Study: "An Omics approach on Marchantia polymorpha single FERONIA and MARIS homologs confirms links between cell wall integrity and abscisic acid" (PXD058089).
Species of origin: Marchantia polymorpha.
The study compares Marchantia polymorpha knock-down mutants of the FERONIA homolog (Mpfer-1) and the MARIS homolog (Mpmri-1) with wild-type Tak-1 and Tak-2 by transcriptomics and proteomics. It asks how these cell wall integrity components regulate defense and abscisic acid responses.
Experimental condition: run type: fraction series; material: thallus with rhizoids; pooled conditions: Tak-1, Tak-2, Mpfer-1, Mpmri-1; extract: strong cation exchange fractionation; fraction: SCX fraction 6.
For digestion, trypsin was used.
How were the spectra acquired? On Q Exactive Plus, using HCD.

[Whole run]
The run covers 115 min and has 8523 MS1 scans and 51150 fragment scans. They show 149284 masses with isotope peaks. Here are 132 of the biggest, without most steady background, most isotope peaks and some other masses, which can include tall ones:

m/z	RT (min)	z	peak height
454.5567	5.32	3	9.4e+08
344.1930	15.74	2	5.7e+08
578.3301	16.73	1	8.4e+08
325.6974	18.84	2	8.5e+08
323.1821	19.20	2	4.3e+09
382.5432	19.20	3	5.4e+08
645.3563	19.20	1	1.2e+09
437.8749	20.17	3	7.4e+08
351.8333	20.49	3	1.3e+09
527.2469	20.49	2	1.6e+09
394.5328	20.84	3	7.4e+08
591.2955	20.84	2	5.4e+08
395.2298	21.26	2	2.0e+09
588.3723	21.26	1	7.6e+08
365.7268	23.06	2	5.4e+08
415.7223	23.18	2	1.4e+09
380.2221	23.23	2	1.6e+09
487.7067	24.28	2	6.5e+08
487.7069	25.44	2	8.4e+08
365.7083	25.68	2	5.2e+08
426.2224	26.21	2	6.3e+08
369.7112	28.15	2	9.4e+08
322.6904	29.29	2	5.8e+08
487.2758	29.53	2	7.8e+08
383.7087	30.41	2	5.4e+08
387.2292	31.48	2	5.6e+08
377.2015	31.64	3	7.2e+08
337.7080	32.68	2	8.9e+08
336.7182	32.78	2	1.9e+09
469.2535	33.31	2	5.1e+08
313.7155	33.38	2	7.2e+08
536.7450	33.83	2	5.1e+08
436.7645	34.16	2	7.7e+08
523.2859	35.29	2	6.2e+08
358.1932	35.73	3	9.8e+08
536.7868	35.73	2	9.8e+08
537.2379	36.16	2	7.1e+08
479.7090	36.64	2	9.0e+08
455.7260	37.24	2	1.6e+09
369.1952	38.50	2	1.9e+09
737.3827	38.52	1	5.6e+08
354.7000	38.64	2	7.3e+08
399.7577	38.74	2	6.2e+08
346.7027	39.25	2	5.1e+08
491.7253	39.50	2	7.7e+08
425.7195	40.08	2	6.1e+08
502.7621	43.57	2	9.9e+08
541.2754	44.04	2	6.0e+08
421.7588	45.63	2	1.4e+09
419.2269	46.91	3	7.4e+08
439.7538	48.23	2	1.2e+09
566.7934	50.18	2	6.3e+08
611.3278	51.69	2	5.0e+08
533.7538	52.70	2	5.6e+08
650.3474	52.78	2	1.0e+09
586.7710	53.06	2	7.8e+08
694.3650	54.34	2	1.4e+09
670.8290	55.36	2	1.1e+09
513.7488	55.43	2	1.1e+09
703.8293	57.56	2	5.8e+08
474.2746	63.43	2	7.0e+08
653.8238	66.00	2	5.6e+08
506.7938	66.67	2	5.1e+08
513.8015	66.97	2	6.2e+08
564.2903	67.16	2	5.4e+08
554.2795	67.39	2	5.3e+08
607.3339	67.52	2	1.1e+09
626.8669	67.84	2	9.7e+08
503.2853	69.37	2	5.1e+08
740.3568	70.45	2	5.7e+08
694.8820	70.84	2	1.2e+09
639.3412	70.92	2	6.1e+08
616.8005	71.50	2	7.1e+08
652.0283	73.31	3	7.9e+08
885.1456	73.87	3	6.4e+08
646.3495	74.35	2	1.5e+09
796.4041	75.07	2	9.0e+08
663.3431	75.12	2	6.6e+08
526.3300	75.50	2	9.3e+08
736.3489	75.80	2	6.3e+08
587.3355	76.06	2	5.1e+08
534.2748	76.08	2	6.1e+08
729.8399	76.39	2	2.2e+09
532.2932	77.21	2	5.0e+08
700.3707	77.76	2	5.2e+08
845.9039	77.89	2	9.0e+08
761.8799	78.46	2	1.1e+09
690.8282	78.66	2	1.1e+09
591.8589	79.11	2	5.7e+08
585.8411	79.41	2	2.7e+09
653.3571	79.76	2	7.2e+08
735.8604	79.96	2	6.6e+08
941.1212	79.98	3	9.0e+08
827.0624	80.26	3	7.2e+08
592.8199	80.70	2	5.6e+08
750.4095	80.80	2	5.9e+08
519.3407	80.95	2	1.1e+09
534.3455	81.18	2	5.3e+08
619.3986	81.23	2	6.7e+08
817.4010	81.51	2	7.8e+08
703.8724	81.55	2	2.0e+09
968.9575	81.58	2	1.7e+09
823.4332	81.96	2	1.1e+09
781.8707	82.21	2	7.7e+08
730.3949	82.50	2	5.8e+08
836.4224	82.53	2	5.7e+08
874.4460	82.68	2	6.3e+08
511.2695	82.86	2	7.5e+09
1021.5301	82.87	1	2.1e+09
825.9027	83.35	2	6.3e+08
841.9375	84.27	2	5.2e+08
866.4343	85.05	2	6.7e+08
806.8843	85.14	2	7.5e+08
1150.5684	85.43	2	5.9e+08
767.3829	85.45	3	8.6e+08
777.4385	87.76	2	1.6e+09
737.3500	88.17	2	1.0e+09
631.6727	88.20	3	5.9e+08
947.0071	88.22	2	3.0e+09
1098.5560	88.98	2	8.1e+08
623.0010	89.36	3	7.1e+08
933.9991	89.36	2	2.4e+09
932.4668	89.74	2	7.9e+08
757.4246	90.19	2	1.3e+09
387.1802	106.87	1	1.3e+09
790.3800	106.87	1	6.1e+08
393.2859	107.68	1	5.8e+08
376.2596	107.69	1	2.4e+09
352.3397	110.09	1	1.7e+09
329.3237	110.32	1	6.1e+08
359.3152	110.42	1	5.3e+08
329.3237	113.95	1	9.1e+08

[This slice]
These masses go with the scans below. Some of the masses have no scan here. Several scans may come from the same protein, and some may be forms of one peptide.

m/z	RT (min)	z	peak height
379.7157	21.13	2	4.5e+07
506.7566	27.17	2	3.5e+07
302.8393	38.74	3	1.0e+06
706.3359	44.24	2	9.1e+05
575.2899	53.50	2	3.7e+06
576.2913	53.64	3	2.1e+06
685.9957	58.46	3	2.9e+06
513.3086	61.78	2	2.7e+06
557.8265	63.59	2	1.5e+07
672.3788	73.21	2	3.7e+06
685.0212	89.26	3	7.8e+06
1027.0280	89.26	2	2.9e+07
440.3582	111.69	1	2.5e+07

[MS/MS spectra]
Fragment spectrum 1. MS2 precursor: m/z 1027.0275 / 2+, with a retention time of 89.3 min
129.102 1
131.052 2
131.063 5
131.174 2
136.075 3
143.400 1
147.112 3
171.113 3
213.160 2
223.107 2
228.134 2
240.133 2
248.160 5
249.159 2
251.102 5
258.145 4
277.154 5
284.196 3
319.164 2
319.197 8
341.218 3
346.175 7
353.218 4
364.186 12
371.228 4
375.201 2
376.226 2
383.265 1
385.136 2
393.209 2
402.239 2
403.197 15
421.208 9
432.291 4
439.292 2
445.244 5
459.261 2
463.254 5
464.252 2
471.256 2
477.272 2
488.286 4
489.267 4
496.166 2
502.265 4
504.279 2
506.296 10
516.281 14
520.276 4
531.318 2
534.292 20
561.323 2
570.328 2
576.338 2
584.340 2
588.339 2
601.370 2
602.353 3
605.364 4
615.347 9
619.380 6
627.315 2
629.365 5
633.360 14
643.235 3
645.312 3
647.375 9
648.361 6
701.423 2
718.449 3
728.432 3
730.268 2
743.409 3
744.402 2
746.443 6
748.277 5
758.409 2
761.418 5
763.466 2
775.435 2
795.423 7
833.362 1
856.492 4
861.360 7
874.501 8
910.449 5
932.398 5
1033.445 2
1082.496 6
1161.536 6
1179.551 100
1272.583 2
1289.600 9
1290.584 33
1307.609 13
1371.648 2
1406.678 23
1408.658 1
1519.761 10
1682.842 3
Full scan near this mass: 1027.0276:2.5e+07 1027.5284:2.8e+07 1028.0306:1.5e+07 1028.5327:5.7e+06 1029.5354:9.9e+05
Peptide candidates:
#1 IGLSYLVQPGDDFSEIATK, probability 99%
Protein: Uncharacterized protein (Mp_5g22430, A0AAF6BL43)
Peak labels:
y1-H2O	129.102
imm. Y	136.075
y1	147.112
b2	171.113
internal-LV	213.160
internal-SY-CO	223.107
internal-VQ	228.134
internal-GLS-H2O	240.133
y2	248.160
internal-YL-CO	249.159
internal-SY	251.102
internal-GLS	258.145
internal-YL	277.154
b3	284.196
y3	319.197
internal-LVQ	341.218
internal-LSY-H2O	346.175
b4-H2O	353.218
internal-LSY	364.186
b4	371.228
internal-PGDD	385.136
internal-GLSY	421.208
internal-SYLV	463.254
internal-LSYL	477.272
internal-YLVQ	504.279
a5	506.296
b5-H2O	516.281
b5	534.292
y5	561.323
a6	619.380
b6-H2O	629.365
b6	647.375
y6	648.361
a7	718.449
b7-H2O	728.432
b7	746.443
y7	795.423
b8-H2O	856.492
b8	874.501
y8	910.449
y10	1082.496
y11-H2O	1161.536
y11	1179.551
y12-H2O	1289.600
y12-NH3	1290.584
y12	1307.609
y13	1406.678
y14	1519.761

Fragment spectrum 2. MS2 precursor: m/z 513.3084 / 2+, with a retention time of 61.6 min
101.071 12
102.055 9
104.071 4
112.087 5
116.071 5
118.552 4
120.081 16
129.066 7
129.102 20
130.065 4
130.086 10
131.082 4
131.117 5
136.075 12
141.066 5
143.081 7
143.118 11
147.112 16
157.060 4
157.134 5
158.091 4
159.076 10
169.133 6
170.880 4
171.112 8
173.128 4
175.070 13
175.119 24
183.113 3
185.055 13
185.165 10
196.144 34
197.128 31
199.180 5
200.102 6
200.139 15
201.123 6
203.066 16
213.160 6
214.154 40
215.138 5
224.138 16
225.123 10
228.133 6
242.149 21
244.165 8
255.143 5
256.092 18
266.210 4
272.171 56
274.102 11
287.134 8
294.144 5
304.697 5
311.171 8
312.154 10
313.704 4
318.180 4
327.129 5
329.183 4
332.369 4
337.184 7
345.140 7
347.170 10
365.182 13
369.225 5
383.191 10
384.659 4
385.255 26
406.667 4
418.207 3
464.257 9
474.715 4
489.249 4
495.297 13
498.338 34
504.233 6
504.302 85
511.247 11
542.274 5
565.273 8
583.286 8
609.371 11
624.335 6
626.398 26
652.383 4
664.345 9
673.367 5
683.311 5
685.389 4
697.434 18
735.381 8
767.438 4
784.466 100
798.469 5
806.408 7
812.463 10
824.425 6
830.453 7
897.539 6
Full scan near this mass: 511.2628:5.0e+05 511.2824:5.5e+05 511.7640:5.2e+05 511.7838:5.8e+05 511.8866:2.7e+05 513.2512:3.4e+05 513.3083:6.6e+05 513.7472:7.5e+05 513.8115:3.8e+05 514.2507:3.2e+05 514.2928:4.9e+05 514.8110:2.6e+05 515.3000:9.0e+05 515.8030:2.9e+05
Peptide candidates:
#1 QLSAQLIPR, probability 99%
Protein: Apoptosis inhibitor 5 (Mp_6g20990, A0AAF6BUC7)
Peak labels:
a1	101.071
imm. R-NH3	112.087
internal-SA-CO	131.082
internal-SA-H2O	141.066
y1-NH3	158.091
internal-SA	159.076
internal-LS-CO	173.128
y1	175.119
internal-LS-H2O	183.113
internal-AQ	200.102
internal-LS	201.123
a2	214.154
b2-H2O	224.138
b2-NH3	225.123
b2	242.149
y2-NH3	255.143
y2	272.171
internal-SAQ	287.134
b3-H2O	311.171
b3-NH3	312.154
y5^2+	313.704
b3	329.183
b4-NH3	383.191
y3	385.255
y4	498.338
p-H2O^2+	504.302
b5-NH3	511.247
y5-NH3	609.371
b6-NH3	624.335
y5	626.398
y6	697.434
y7-NH3	767.438
y7	784.466

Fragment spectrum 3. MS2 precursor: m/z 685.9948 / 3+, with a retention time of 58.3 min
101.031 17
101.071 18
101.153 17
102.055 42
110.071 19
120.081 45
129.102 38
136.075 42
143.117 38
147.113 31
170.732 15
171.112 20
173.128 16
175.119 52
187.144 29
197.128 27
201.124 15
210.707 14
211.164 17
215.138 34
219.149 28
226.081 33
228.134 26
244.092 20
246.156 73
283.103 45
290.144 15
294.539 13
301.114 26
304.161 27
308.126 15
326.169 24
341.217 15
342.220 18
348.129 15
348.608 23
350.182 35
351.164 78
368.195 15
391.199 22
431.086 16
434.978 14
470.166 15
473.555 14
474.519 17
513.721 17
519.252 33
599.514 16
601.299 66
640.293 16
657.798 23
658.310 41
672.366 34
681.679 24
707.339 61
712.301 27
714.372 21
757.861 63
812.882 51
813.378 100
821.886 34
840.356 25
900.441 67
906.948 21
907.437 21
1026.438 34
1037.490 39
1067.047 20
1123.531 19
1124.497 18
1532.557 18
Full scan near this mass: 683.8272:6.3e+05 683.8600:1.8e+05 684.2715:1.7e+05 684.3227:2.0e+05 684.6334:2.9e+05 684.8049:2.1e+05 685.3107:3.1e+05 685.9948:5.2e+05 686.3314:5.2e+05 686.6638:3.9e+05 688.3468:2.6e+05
Peptide candidates:
#1 ENGIQTVNYHGEIPAEER, probability 99%
Protein: DEAD-box RNA helicase (AXG93_3309s1340, A0A176W4I0)
Peak labels:
imm. Q	101.071
a1	102.055
imm. H	110.071
imm. Y	136.075
internal-GI-CO	143.117
internal-GI	171.112
internal-TV-CO	173.128
y1	175.119
internal-TV	201.124
b2-H2O	226.081
b2	244.092
b3-H2O	283.103
b3	301.114
y2	304.161
y9^2+	519.252
y5	601.299
y11^2+	657.798
y12^2+	707.339
y6	714.372
y13^2+	757.861
y14-H2O^2+	812.882
y14-NH3^2+	813.378
y14^2+	821.886
y8	900.441
y16^2+	906.948
y9	1037.490

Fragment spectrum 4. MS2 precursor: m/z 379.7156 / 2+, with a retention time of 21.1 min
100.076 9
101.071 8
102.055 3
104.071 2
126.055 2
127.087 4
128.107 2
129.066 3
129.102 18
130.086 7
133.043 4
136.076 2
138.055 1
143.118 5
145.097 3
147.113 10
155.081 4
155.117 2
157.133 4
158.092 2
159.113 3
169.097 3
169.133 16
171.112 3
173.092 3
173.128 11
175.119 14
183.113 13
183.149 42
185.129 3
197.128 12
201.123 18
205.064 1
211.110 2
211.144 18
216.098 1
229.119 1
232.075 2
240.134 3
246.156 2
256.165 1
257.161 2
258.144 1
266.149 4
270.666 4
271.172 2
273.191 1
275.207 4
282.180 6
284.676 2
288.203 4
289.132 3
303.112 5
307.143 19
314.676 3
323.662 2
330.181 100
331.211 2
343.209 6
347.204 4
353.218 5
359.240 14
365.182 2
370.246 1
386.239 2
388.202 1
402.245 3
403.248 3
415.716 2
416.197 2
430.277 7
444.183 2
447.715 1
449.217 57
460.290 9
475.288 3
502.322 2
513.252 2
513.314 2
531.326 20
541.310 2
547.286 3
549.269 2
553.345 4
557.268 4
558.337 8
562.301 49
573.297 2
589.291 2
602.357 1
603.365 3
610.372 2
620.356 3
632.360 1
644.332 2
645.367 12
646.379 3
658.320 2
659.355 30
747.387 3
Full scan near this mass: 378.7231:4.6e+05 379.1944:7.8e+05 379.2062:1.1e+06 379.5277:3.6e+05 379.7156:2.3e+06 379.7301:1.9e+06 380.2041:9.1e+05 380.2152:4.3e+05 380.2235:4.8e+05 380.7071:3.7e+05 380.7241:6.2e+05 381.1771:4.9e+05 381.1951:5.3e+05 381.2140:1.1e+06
Peptide candidates:
#1 VPLAAC[+57.0215]K, probability 85%
#2 none of these, probability 15%
Protein: Uncharacterized protein (Mp_5g22430, A0AAF6BL43)
Peak labels:
y1-H2O	129.102
y1-NH3	130.086
imm. C(cam)	133.043
y1	147.113
internal-LA-CO	157.133
a2	169.133
internal-PL-CO	183.149
internal-LA	185.129
b2	197.128
internal-PL	211.144
internal-AC[+57.0215]	232.075
internal-LAA	256.165
internal-PLA	282.180
y2-H2O	289.132
internal-AAC[+57.0215]	303.112
y2	307.143
y6^2+	330.181
internal-PLAA	353.218
internal-LAAC[+57.0215]	416.197
y4	449.217
internal-PLAAC[+57.0215]	513.252
y5	562.301
y6	659.355
Another precursor seems to contribute: LSQALAR (2+, m/z 379.73): y1 175.119, b2 201.123, y2 246.156, y3 359.240, y4 430.277, y5 558.337, y6 645.367

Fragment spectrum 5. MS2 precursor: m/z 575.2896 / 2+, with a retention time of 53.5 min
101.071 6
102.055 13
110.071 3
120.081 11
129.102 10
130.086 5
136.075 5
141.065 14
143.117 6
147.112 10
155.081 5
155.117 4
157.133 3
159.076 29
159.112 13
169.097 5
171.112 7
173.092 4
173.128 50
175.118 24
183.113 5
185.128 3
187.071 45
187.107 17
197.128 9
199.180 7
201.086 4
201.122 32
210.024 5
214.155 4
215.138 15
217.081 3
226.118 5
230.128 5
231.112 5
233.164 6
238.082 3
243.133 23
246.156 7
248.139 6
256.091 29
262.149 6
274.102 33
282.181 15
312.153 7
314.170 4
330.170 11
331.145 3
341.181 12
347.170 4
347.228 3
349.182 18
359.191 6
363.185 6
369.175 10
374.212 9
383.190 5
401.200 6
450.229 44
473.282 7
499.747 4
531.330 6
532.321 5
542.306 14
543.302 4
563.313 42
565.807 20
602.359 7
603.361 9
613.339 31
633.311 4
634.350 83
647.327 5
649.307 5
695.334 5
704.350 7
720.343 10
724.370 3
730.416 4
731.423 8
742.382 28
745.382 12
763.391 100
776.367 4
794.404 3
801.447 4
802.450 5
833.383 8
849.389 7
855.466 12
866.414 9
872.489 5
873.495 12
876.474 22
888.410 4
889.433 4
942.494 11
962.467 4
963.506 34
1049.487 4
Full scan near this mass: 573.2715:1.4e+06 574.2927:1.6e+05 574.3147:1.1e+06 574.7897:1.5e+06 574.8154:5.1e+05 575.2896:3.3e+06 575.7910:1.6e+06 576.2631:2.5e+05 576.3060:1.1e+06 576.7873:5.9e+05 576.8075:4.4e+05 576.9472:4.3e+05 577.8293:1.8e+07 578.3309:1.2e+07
Peptide candidates:
#1 GESLEALTSSR, probability 99%
Protein: DEAD-box RNA helicase (AXG93_3309s1340, A0A176W4I0)
Peak labels:
imm. E	102.055
internal-AL-CO	157.133
a2	159.076
internal-EA-CO	173.092
internal-SL-CO	173.128
y1	175.118
internal-SL-H2O	183.113
internal-AL	185.128
b2	187.071
internal-LT-H2O	197.128
internal-EA	201.086
internal-SL	201.122
internal-LT	215.138
internal-ES	217.081
internal-LE	243.133
b3-H2O	256.091
y2	262.149
b3	274.102
internal-LEA	314.170
y3	349.182
b4-H2O	369.175
internal-SLEA	401.200
y4	450.229
y5	563.313
y6	634.350
y7-H2O	745.382
y7	763.391
y8	876.474
y9	963.506

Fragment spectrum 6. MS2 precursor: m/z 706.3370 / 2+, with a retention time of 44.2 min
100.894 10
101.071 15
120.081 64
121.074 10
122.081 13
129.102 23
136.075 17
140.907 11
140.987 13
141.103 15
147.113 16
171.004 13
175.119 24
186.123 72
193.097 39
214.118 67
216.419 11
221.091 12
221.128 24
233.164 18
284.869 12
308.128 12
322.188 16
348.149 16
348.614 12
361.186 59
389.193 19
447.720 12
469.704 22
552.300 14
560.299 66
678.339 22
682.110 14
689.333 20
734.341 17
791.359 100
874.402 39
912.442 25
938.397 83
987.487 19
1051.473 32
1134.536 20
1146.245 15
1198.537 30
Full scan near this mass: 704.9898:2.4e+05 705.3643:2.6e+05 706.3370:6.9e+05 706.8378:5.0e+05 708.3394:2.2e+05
Peptide candidates:
#1 NVFIM[+15.9949]GGGEGSTAR, probability 90%
Protein: thermospermine synthase (AXG93_2167s1080, A0A176W456)
Peak labels:
imm. F	120.081
y1	175.119
a2	186.123
b2	214.118
b3	361.186
y10^2+	469.704
y8	734.341
y9	791.359
y10-CH4SO	874.402
y10	938.397
y11-CH4SO	987.487
y11	1051.473
y12	1198.537

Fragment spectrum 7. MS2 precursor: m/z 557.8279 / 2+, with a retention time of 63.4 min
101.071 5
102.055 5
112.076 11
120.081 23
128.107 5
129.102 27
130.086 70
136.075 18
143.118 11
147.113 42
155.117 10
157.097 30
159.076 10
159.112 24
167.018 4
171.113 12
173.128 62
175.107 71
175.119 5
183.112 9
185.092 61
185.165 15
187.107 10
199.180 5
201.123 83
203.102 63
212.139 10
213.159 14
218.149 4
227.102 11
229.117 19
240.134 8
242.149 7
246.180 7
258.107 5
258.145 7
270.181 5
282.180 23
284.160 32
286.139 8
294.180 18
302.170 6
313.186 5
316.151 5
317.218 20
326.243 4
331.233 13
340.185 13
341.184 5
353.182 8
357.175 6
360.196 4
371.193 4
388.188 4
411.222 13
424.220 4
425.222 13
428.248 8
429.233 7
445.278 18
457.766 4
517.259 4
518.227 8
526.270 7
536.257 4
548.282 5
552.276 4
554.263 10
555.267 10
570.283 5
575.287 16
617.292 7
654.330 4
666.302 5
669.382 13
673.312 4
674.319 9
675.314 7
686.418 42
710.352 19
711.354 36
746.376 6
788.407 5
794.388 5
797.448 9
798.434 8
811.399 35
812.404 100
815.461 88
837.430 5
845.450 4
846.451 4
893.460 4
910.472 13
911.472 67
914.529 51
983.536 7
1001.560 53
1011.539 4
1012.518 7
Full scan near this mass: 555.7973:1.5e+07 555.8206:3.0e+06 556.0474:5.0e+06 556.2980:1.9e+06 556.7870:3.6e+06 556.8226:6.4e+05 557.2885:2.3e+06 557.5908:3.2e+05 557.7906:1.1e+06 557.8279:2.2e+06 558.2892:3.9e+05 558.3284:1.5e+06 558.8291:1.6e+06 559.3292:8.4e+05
Peptide candidates:
#1 LSVEQLQAVK, probability 99%
Protein: Prefoldin subunit 5 (AXG93_215s1220, A0A176W183)
Peak labels:
imm. Q	101.071
imm. E	102.055
y1-H2O	129.102
y1-NH3	130.086
y1	147.113
a2	173.128
b2-H2O	183.112
b2	201.123
y2	246.180
b3-H2O	282.180
internal-LQA	313.186
internal-SVE	316.151
y3	317.218
internal-EQL-H2O	353.182
internal-VEQ	357.175
internal-EQL	371.193
b4-H2O	411.222
y4-NH3	428.248
b4	429.233
y4	445.278
y8^2+	457.766
y6	686.418
y7-H2O	797.448
b7	798.434
y7	815.461
y8	914.529
y9	1001.560

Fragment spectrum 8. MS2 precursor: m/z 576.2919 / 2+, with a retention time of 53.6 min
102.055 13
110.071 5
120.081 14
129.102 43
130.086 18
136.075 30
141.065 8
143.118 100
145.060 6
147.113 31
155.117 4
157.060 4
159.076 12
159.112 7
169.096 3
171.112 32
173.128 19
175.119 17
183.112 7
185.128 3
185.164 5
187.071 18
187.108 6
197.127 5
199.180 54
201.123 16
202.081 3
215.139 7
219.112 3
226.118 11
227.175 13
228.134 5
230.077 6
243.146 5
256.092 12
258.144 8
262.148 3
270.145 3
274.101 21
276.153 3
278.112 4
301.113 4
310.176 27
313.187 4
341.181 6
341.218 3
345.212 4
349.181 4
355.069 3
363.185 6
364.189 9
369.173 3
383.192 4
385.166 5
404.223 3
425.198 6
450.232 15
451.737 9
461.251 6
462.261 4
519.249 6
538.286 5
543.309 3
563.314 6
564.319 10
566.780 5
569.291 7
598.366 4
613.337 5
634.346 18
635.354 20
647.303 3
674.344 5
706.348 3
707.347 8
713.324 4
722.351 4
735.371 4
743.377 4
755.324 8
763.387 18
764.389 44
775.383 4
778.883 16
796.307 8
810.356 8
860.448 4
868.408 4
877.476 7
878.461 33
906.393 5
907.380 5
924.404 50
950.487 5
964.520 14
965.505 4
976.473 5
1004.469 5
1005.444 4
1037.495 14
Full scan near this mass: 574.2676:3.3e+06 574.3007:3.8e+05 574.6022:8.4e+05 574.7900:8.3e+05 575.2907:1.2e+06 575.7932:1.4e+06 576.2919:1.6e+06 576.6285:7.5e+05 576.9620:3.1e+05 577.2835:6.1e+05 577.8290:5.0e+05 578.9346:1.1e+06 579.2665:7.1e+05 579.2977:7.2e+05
Peptide candidates:
#1 GESLEALTSSR with an M+2 precursor, probability 90%
Protein: DEAD-box RNA helicase (AXG93_3309s1340, A0A176W4I0)
Peak labels:
imm. E	102.055
a2	159.076
y1	175.119
b2	187.071
b3-H2O	256.092
y2	262.148
b3	274.101
y3	349.181
b4-H2O	369.173
y4	450.232
y5	563.314
y5 iso1	564.319
p-NH3^2+	566.780
y6	634.346
y6 iso1	635.354
y7	763.387
y7 iso1	764.389

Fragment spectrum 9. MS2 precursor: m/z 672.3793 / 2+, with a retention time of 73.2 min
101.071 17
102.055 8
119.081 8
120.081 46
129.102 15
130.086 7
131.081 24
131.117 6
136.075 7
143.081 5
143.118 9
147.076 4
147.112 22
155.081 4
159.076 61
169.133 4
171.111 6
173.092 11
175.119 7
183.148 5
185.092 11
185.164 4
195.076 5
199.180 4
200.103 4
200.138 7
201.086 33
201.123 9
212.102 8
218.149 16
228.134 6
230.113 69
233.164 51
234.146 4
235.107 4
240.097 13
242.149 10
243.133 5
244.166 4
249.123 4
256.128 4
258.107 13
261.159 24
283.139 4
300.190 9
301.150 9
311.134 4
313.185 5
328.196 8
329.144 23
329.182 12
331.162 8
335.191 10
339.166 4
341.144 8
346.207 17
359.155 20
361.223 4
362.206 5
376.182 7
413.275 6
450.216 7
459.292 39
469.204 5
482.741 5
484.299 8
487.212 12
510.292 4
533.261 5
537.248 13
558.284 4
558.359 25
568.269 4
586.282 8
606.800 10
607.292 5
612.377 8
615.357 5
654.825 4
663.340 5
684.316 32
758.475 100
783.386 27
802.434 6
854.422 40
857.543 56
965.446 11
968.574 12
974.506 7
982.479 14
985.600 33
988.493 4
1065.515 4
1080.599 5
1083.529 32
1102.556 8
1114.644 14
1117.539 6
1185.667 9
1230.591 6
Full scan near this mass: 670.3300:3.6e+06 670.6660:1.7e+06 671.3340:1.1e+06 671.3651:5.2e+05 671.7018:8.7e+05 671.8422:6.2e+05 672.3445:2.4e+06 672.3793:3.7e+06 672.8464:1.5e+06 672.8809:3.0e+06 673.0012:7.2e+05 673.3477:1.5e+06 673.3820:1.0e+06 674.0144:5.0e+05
Peptide candidates:
#1 SAAEQVSLVLQAK, probability 99%
Protein: Prefoldin subunit 5 (AXG93_215s1220, A0A176W183)
Peak labels:
imm. Q	101.071
imm. E	102.055
y1-H2O	129.102
y1-NH3	130.086
a2	131.081
internal-AA	143.081
y1	147.112
b2	159.076
internal-AE-CO	173.092
internal-QA	200.103
y2-H2O	200.138
internal-AE	201.086
y2-NH3	201.123
b3-H2O	212.102
y2	218.149
internal-QV	228.134
b3	230.113
internal-EQ-H2O	240.097
internal-LQ	242.149
internal-EQ	258.107
internal-VSL	300.190
internal-AEQ-H2O	311.134
internal-LQA	313.185
y3-H2O	328.196
internal-AEQ	329.144
y3-NH3	329.182
a4	331.162
b4-H2O	341.144
y3	346.207
b4	359.155
internal-SLVL	413.275
y4	459.292
b5-H2O	469.204
y9-H2O^2+	484.299
b5	487.212
a6	558.284
y5	558.359
b6-H2O	568.269
b6	586.282
y7	758.475
y8	857.543
y9-NH3	968.574
y9	985.600
y10	1114.644
Another precursor seems to contribute: LFTQAVFSDTSK (2+, m/z 672.35): y2 234.146, b2 261.159, y3 335.191, b3 362.206, y4 450.216, y5 537.248, y6 684.316, y7 783.386, y8 854.422, y9 982.479, y10 1083.529, y11 1230.591

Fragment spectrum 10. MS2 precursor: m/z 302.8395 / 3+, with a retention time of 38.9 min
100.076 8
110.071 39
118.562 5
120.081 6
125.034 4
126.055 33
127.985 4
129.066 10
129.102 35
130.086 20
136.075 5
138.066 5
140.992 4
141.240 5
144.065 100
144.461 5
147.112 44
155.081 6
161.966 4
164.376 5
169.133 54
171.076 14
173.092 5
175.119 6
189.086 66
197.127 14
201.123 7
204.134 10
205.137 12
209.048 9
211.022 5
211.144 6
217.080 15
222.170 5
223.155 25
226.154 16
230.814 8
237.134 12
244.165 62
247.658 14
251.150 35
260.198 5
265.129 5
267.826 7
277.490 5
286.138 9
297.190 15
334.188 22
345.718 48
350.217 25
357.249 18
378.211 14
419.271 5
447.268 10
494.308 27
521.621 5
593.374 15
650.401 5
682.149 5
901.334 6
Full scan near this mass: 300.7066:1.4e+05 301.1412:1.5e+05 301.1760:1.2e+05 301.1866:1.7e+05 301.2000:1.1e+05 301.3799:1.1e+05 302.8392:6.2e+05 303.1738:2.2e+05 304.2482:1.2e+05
Peptide candidates:
#1 DTPVHLPK, probability 99%
Protein: Apoptosis inhibitor 5 (Mp_6g20990, A0AAF6BUC7)
Peak labels:
imm. H	110.071
y1-H2O	129.102
y1-NH3	130.086
y1	147.112
a2	189.086
b2	217.080
y2-H2O	226.154
y6^3+	230.814
y2	244.165
y4^2+	247.658
a3	286.138
y5^2+	297.190
internal-PVH	334.188
y6^2+	345.718
internal-VHL	350.217
y3	357.249
internal-PVHL	447.268
y4	494.308
y5	593.374

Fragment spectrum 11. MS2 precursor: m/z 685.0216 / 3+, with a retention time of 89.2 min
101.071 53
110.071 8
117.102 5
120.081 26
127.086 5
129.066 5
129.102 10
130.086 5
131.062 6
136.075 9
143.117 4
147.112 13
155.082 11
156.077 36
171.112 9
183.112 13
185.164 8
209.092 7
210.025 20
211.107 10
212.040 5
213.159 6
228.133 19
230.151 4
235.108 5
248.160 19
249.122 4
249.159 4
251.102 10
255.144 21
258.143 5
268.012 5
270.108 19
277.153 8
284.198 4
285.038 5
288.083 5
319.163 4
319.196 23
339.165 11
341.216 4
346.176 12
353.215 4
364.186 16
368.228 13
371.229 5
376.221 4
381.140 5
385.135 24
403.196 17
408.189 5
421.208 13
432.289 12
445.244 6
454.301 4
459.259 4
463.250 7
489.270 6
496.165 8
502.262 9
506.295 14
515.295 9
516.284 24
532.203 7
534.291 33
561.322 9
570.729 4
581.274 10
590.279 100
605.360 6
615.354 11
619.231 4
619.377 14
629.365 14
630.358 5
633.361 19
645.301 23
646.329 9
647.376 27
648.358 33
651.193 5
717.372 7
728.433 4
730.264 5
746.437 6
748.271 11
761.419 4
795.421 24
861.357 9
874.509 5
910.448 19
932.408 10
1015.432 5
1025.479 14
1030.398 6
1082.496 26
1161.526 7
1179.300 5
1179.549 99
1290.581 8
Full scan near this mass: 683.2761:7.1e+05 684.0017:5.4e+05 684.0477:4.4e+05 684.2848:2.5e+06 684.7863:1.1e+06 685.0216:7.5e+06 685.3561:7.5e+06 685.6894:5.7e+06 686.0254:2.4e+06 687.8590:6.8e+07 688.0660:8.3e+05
Same neutral mass as scan 1, at another charge and at about the same time. Recurring here: scan 1's y2, y3, y5, y6, y7, y8, y10 and y11.
Peptide candidates:
#1 IGLSYLVQPGDDFSEIATK, probability 99%
Protein: Uncharacterized protein (Mp_5g22430, A0AAF6BL43)
Peak labels:
imm. Q	101.071
imm. F	120.081
internal-PG-CO	127.086
y1-H2O	129.102
y1-NH3	130.086
imm. Y	136.075
a2	143.117
y1	147.112
internal-PG	155.082
b2	171.112
internal-LV-CO	185.164
internal-LV	213.159
internal-VQ	228.133
y2-H2O	230.151
internal-FS	235.108
y2	248.160
internal-YL-CO	249.159
internal-SY	251.102
internal-GLS	258.143
internal-PGD	270.108
internal-YL	277.153
b3	284.198
internal-GDD	288.083
y3	319.196
internal-LVQ	341.216
internal-LSY-H2O	346.176
b4-H2O	353.215
internal-LSY	364.186
b4	371.229
internal-YLV	376.221
internal-PGDD	385.135
internal-GLSY	421.208
internal-SYLV	463.250
a5	506.295
b5-H2O	516.284
internal-PGDDF	532.203
b5	534.291
y5	561.322
y11-H2O^2+	581.274
y11^2+	590.279
internal-PGDDFS	619.231
a6	619.377
b6-H2O	629.365
y12-H2O^2+	645.301
b6	647.376
y6	648.358
b7-H2O	728.433
b7	746.437
y7	795.421
b8	874.509
y8	910.448
y9	1025.479
y10	1082.496
y11	1179.549
y12-NH3	1290.581

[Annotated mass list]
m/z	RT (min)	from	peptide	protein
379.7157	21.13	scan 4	VPLAAC[+57.0215]K	Uncharacterized protein (A0AAF6BL43)
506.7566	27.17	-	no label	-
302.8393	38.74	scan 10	DTPVHLPK	Apoptosis inhibitor 5 (A0AAF6BUC7)
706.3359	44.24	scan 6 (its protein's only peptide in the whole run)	NVFIM[+15.9949]GGGEGSTAR	thermospermine synthase (A0A176W456) (rests on one peptide)
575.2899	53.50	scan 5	GESLEALTSSR	DEAD-box RNA helicase (A0A176W4I0)
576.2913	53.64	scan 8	GESLEALTSSR with an M+2 precursor	DEAD-box RNA helicase (A0A176W4I0)
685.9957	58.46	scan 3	ENGIQTVNYHGEIPAEER	DEAD-box RNA helicase (A0A176W4I0)
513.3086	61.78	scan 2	QLSAQLIPR	Apoptosis inhibitor 5 (A0AAF6BUC7)
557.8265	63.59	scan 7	LSVEQLQAVK	Prefoldin subunit 5 (A0A176W183)
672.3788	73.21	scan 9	SAAEQVSLVLQAK	Prefoldin subunit 5 (A0A176W183)
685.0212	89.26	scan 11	IGLSYLVQPGDDFSEIATK	Uncharacterized protein (A0AAF6BL43)
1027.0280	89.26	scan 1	IGLSYLVQPGDDFSEIATK	Uncharacterized protein (A0AAF6BL43)
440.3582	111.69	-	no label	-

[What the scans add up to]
- Scans 1, 4 and 11: 2 peptides of Uncharacterized protein (Mp_5g22430, A0AAF6BL43). These scans cover residues 186-204 and 232-238 of its 410 residues.
- Scans 2 and 10: 2 peptides of Apoptosis inhibitor 5 (Mp_6g20990, A0AAF6BUC7). These scans cover residues 49-57 and 98-105 of its 548 residues.
- Scans 3, 5 and 8: 2 peptides of DEAD-box RNA helicase (AXG93_3309s1340, A0A176W4I0). These scans cover residues 387-404 and 490-500 of its 606 residues.
- Scans 7 and 9: 2 peptides of Prefoldin subunit 5 (AXG93_215s1220, A0A176W183). These scans cover residues 17-26 and 133-145 of its 155 residues.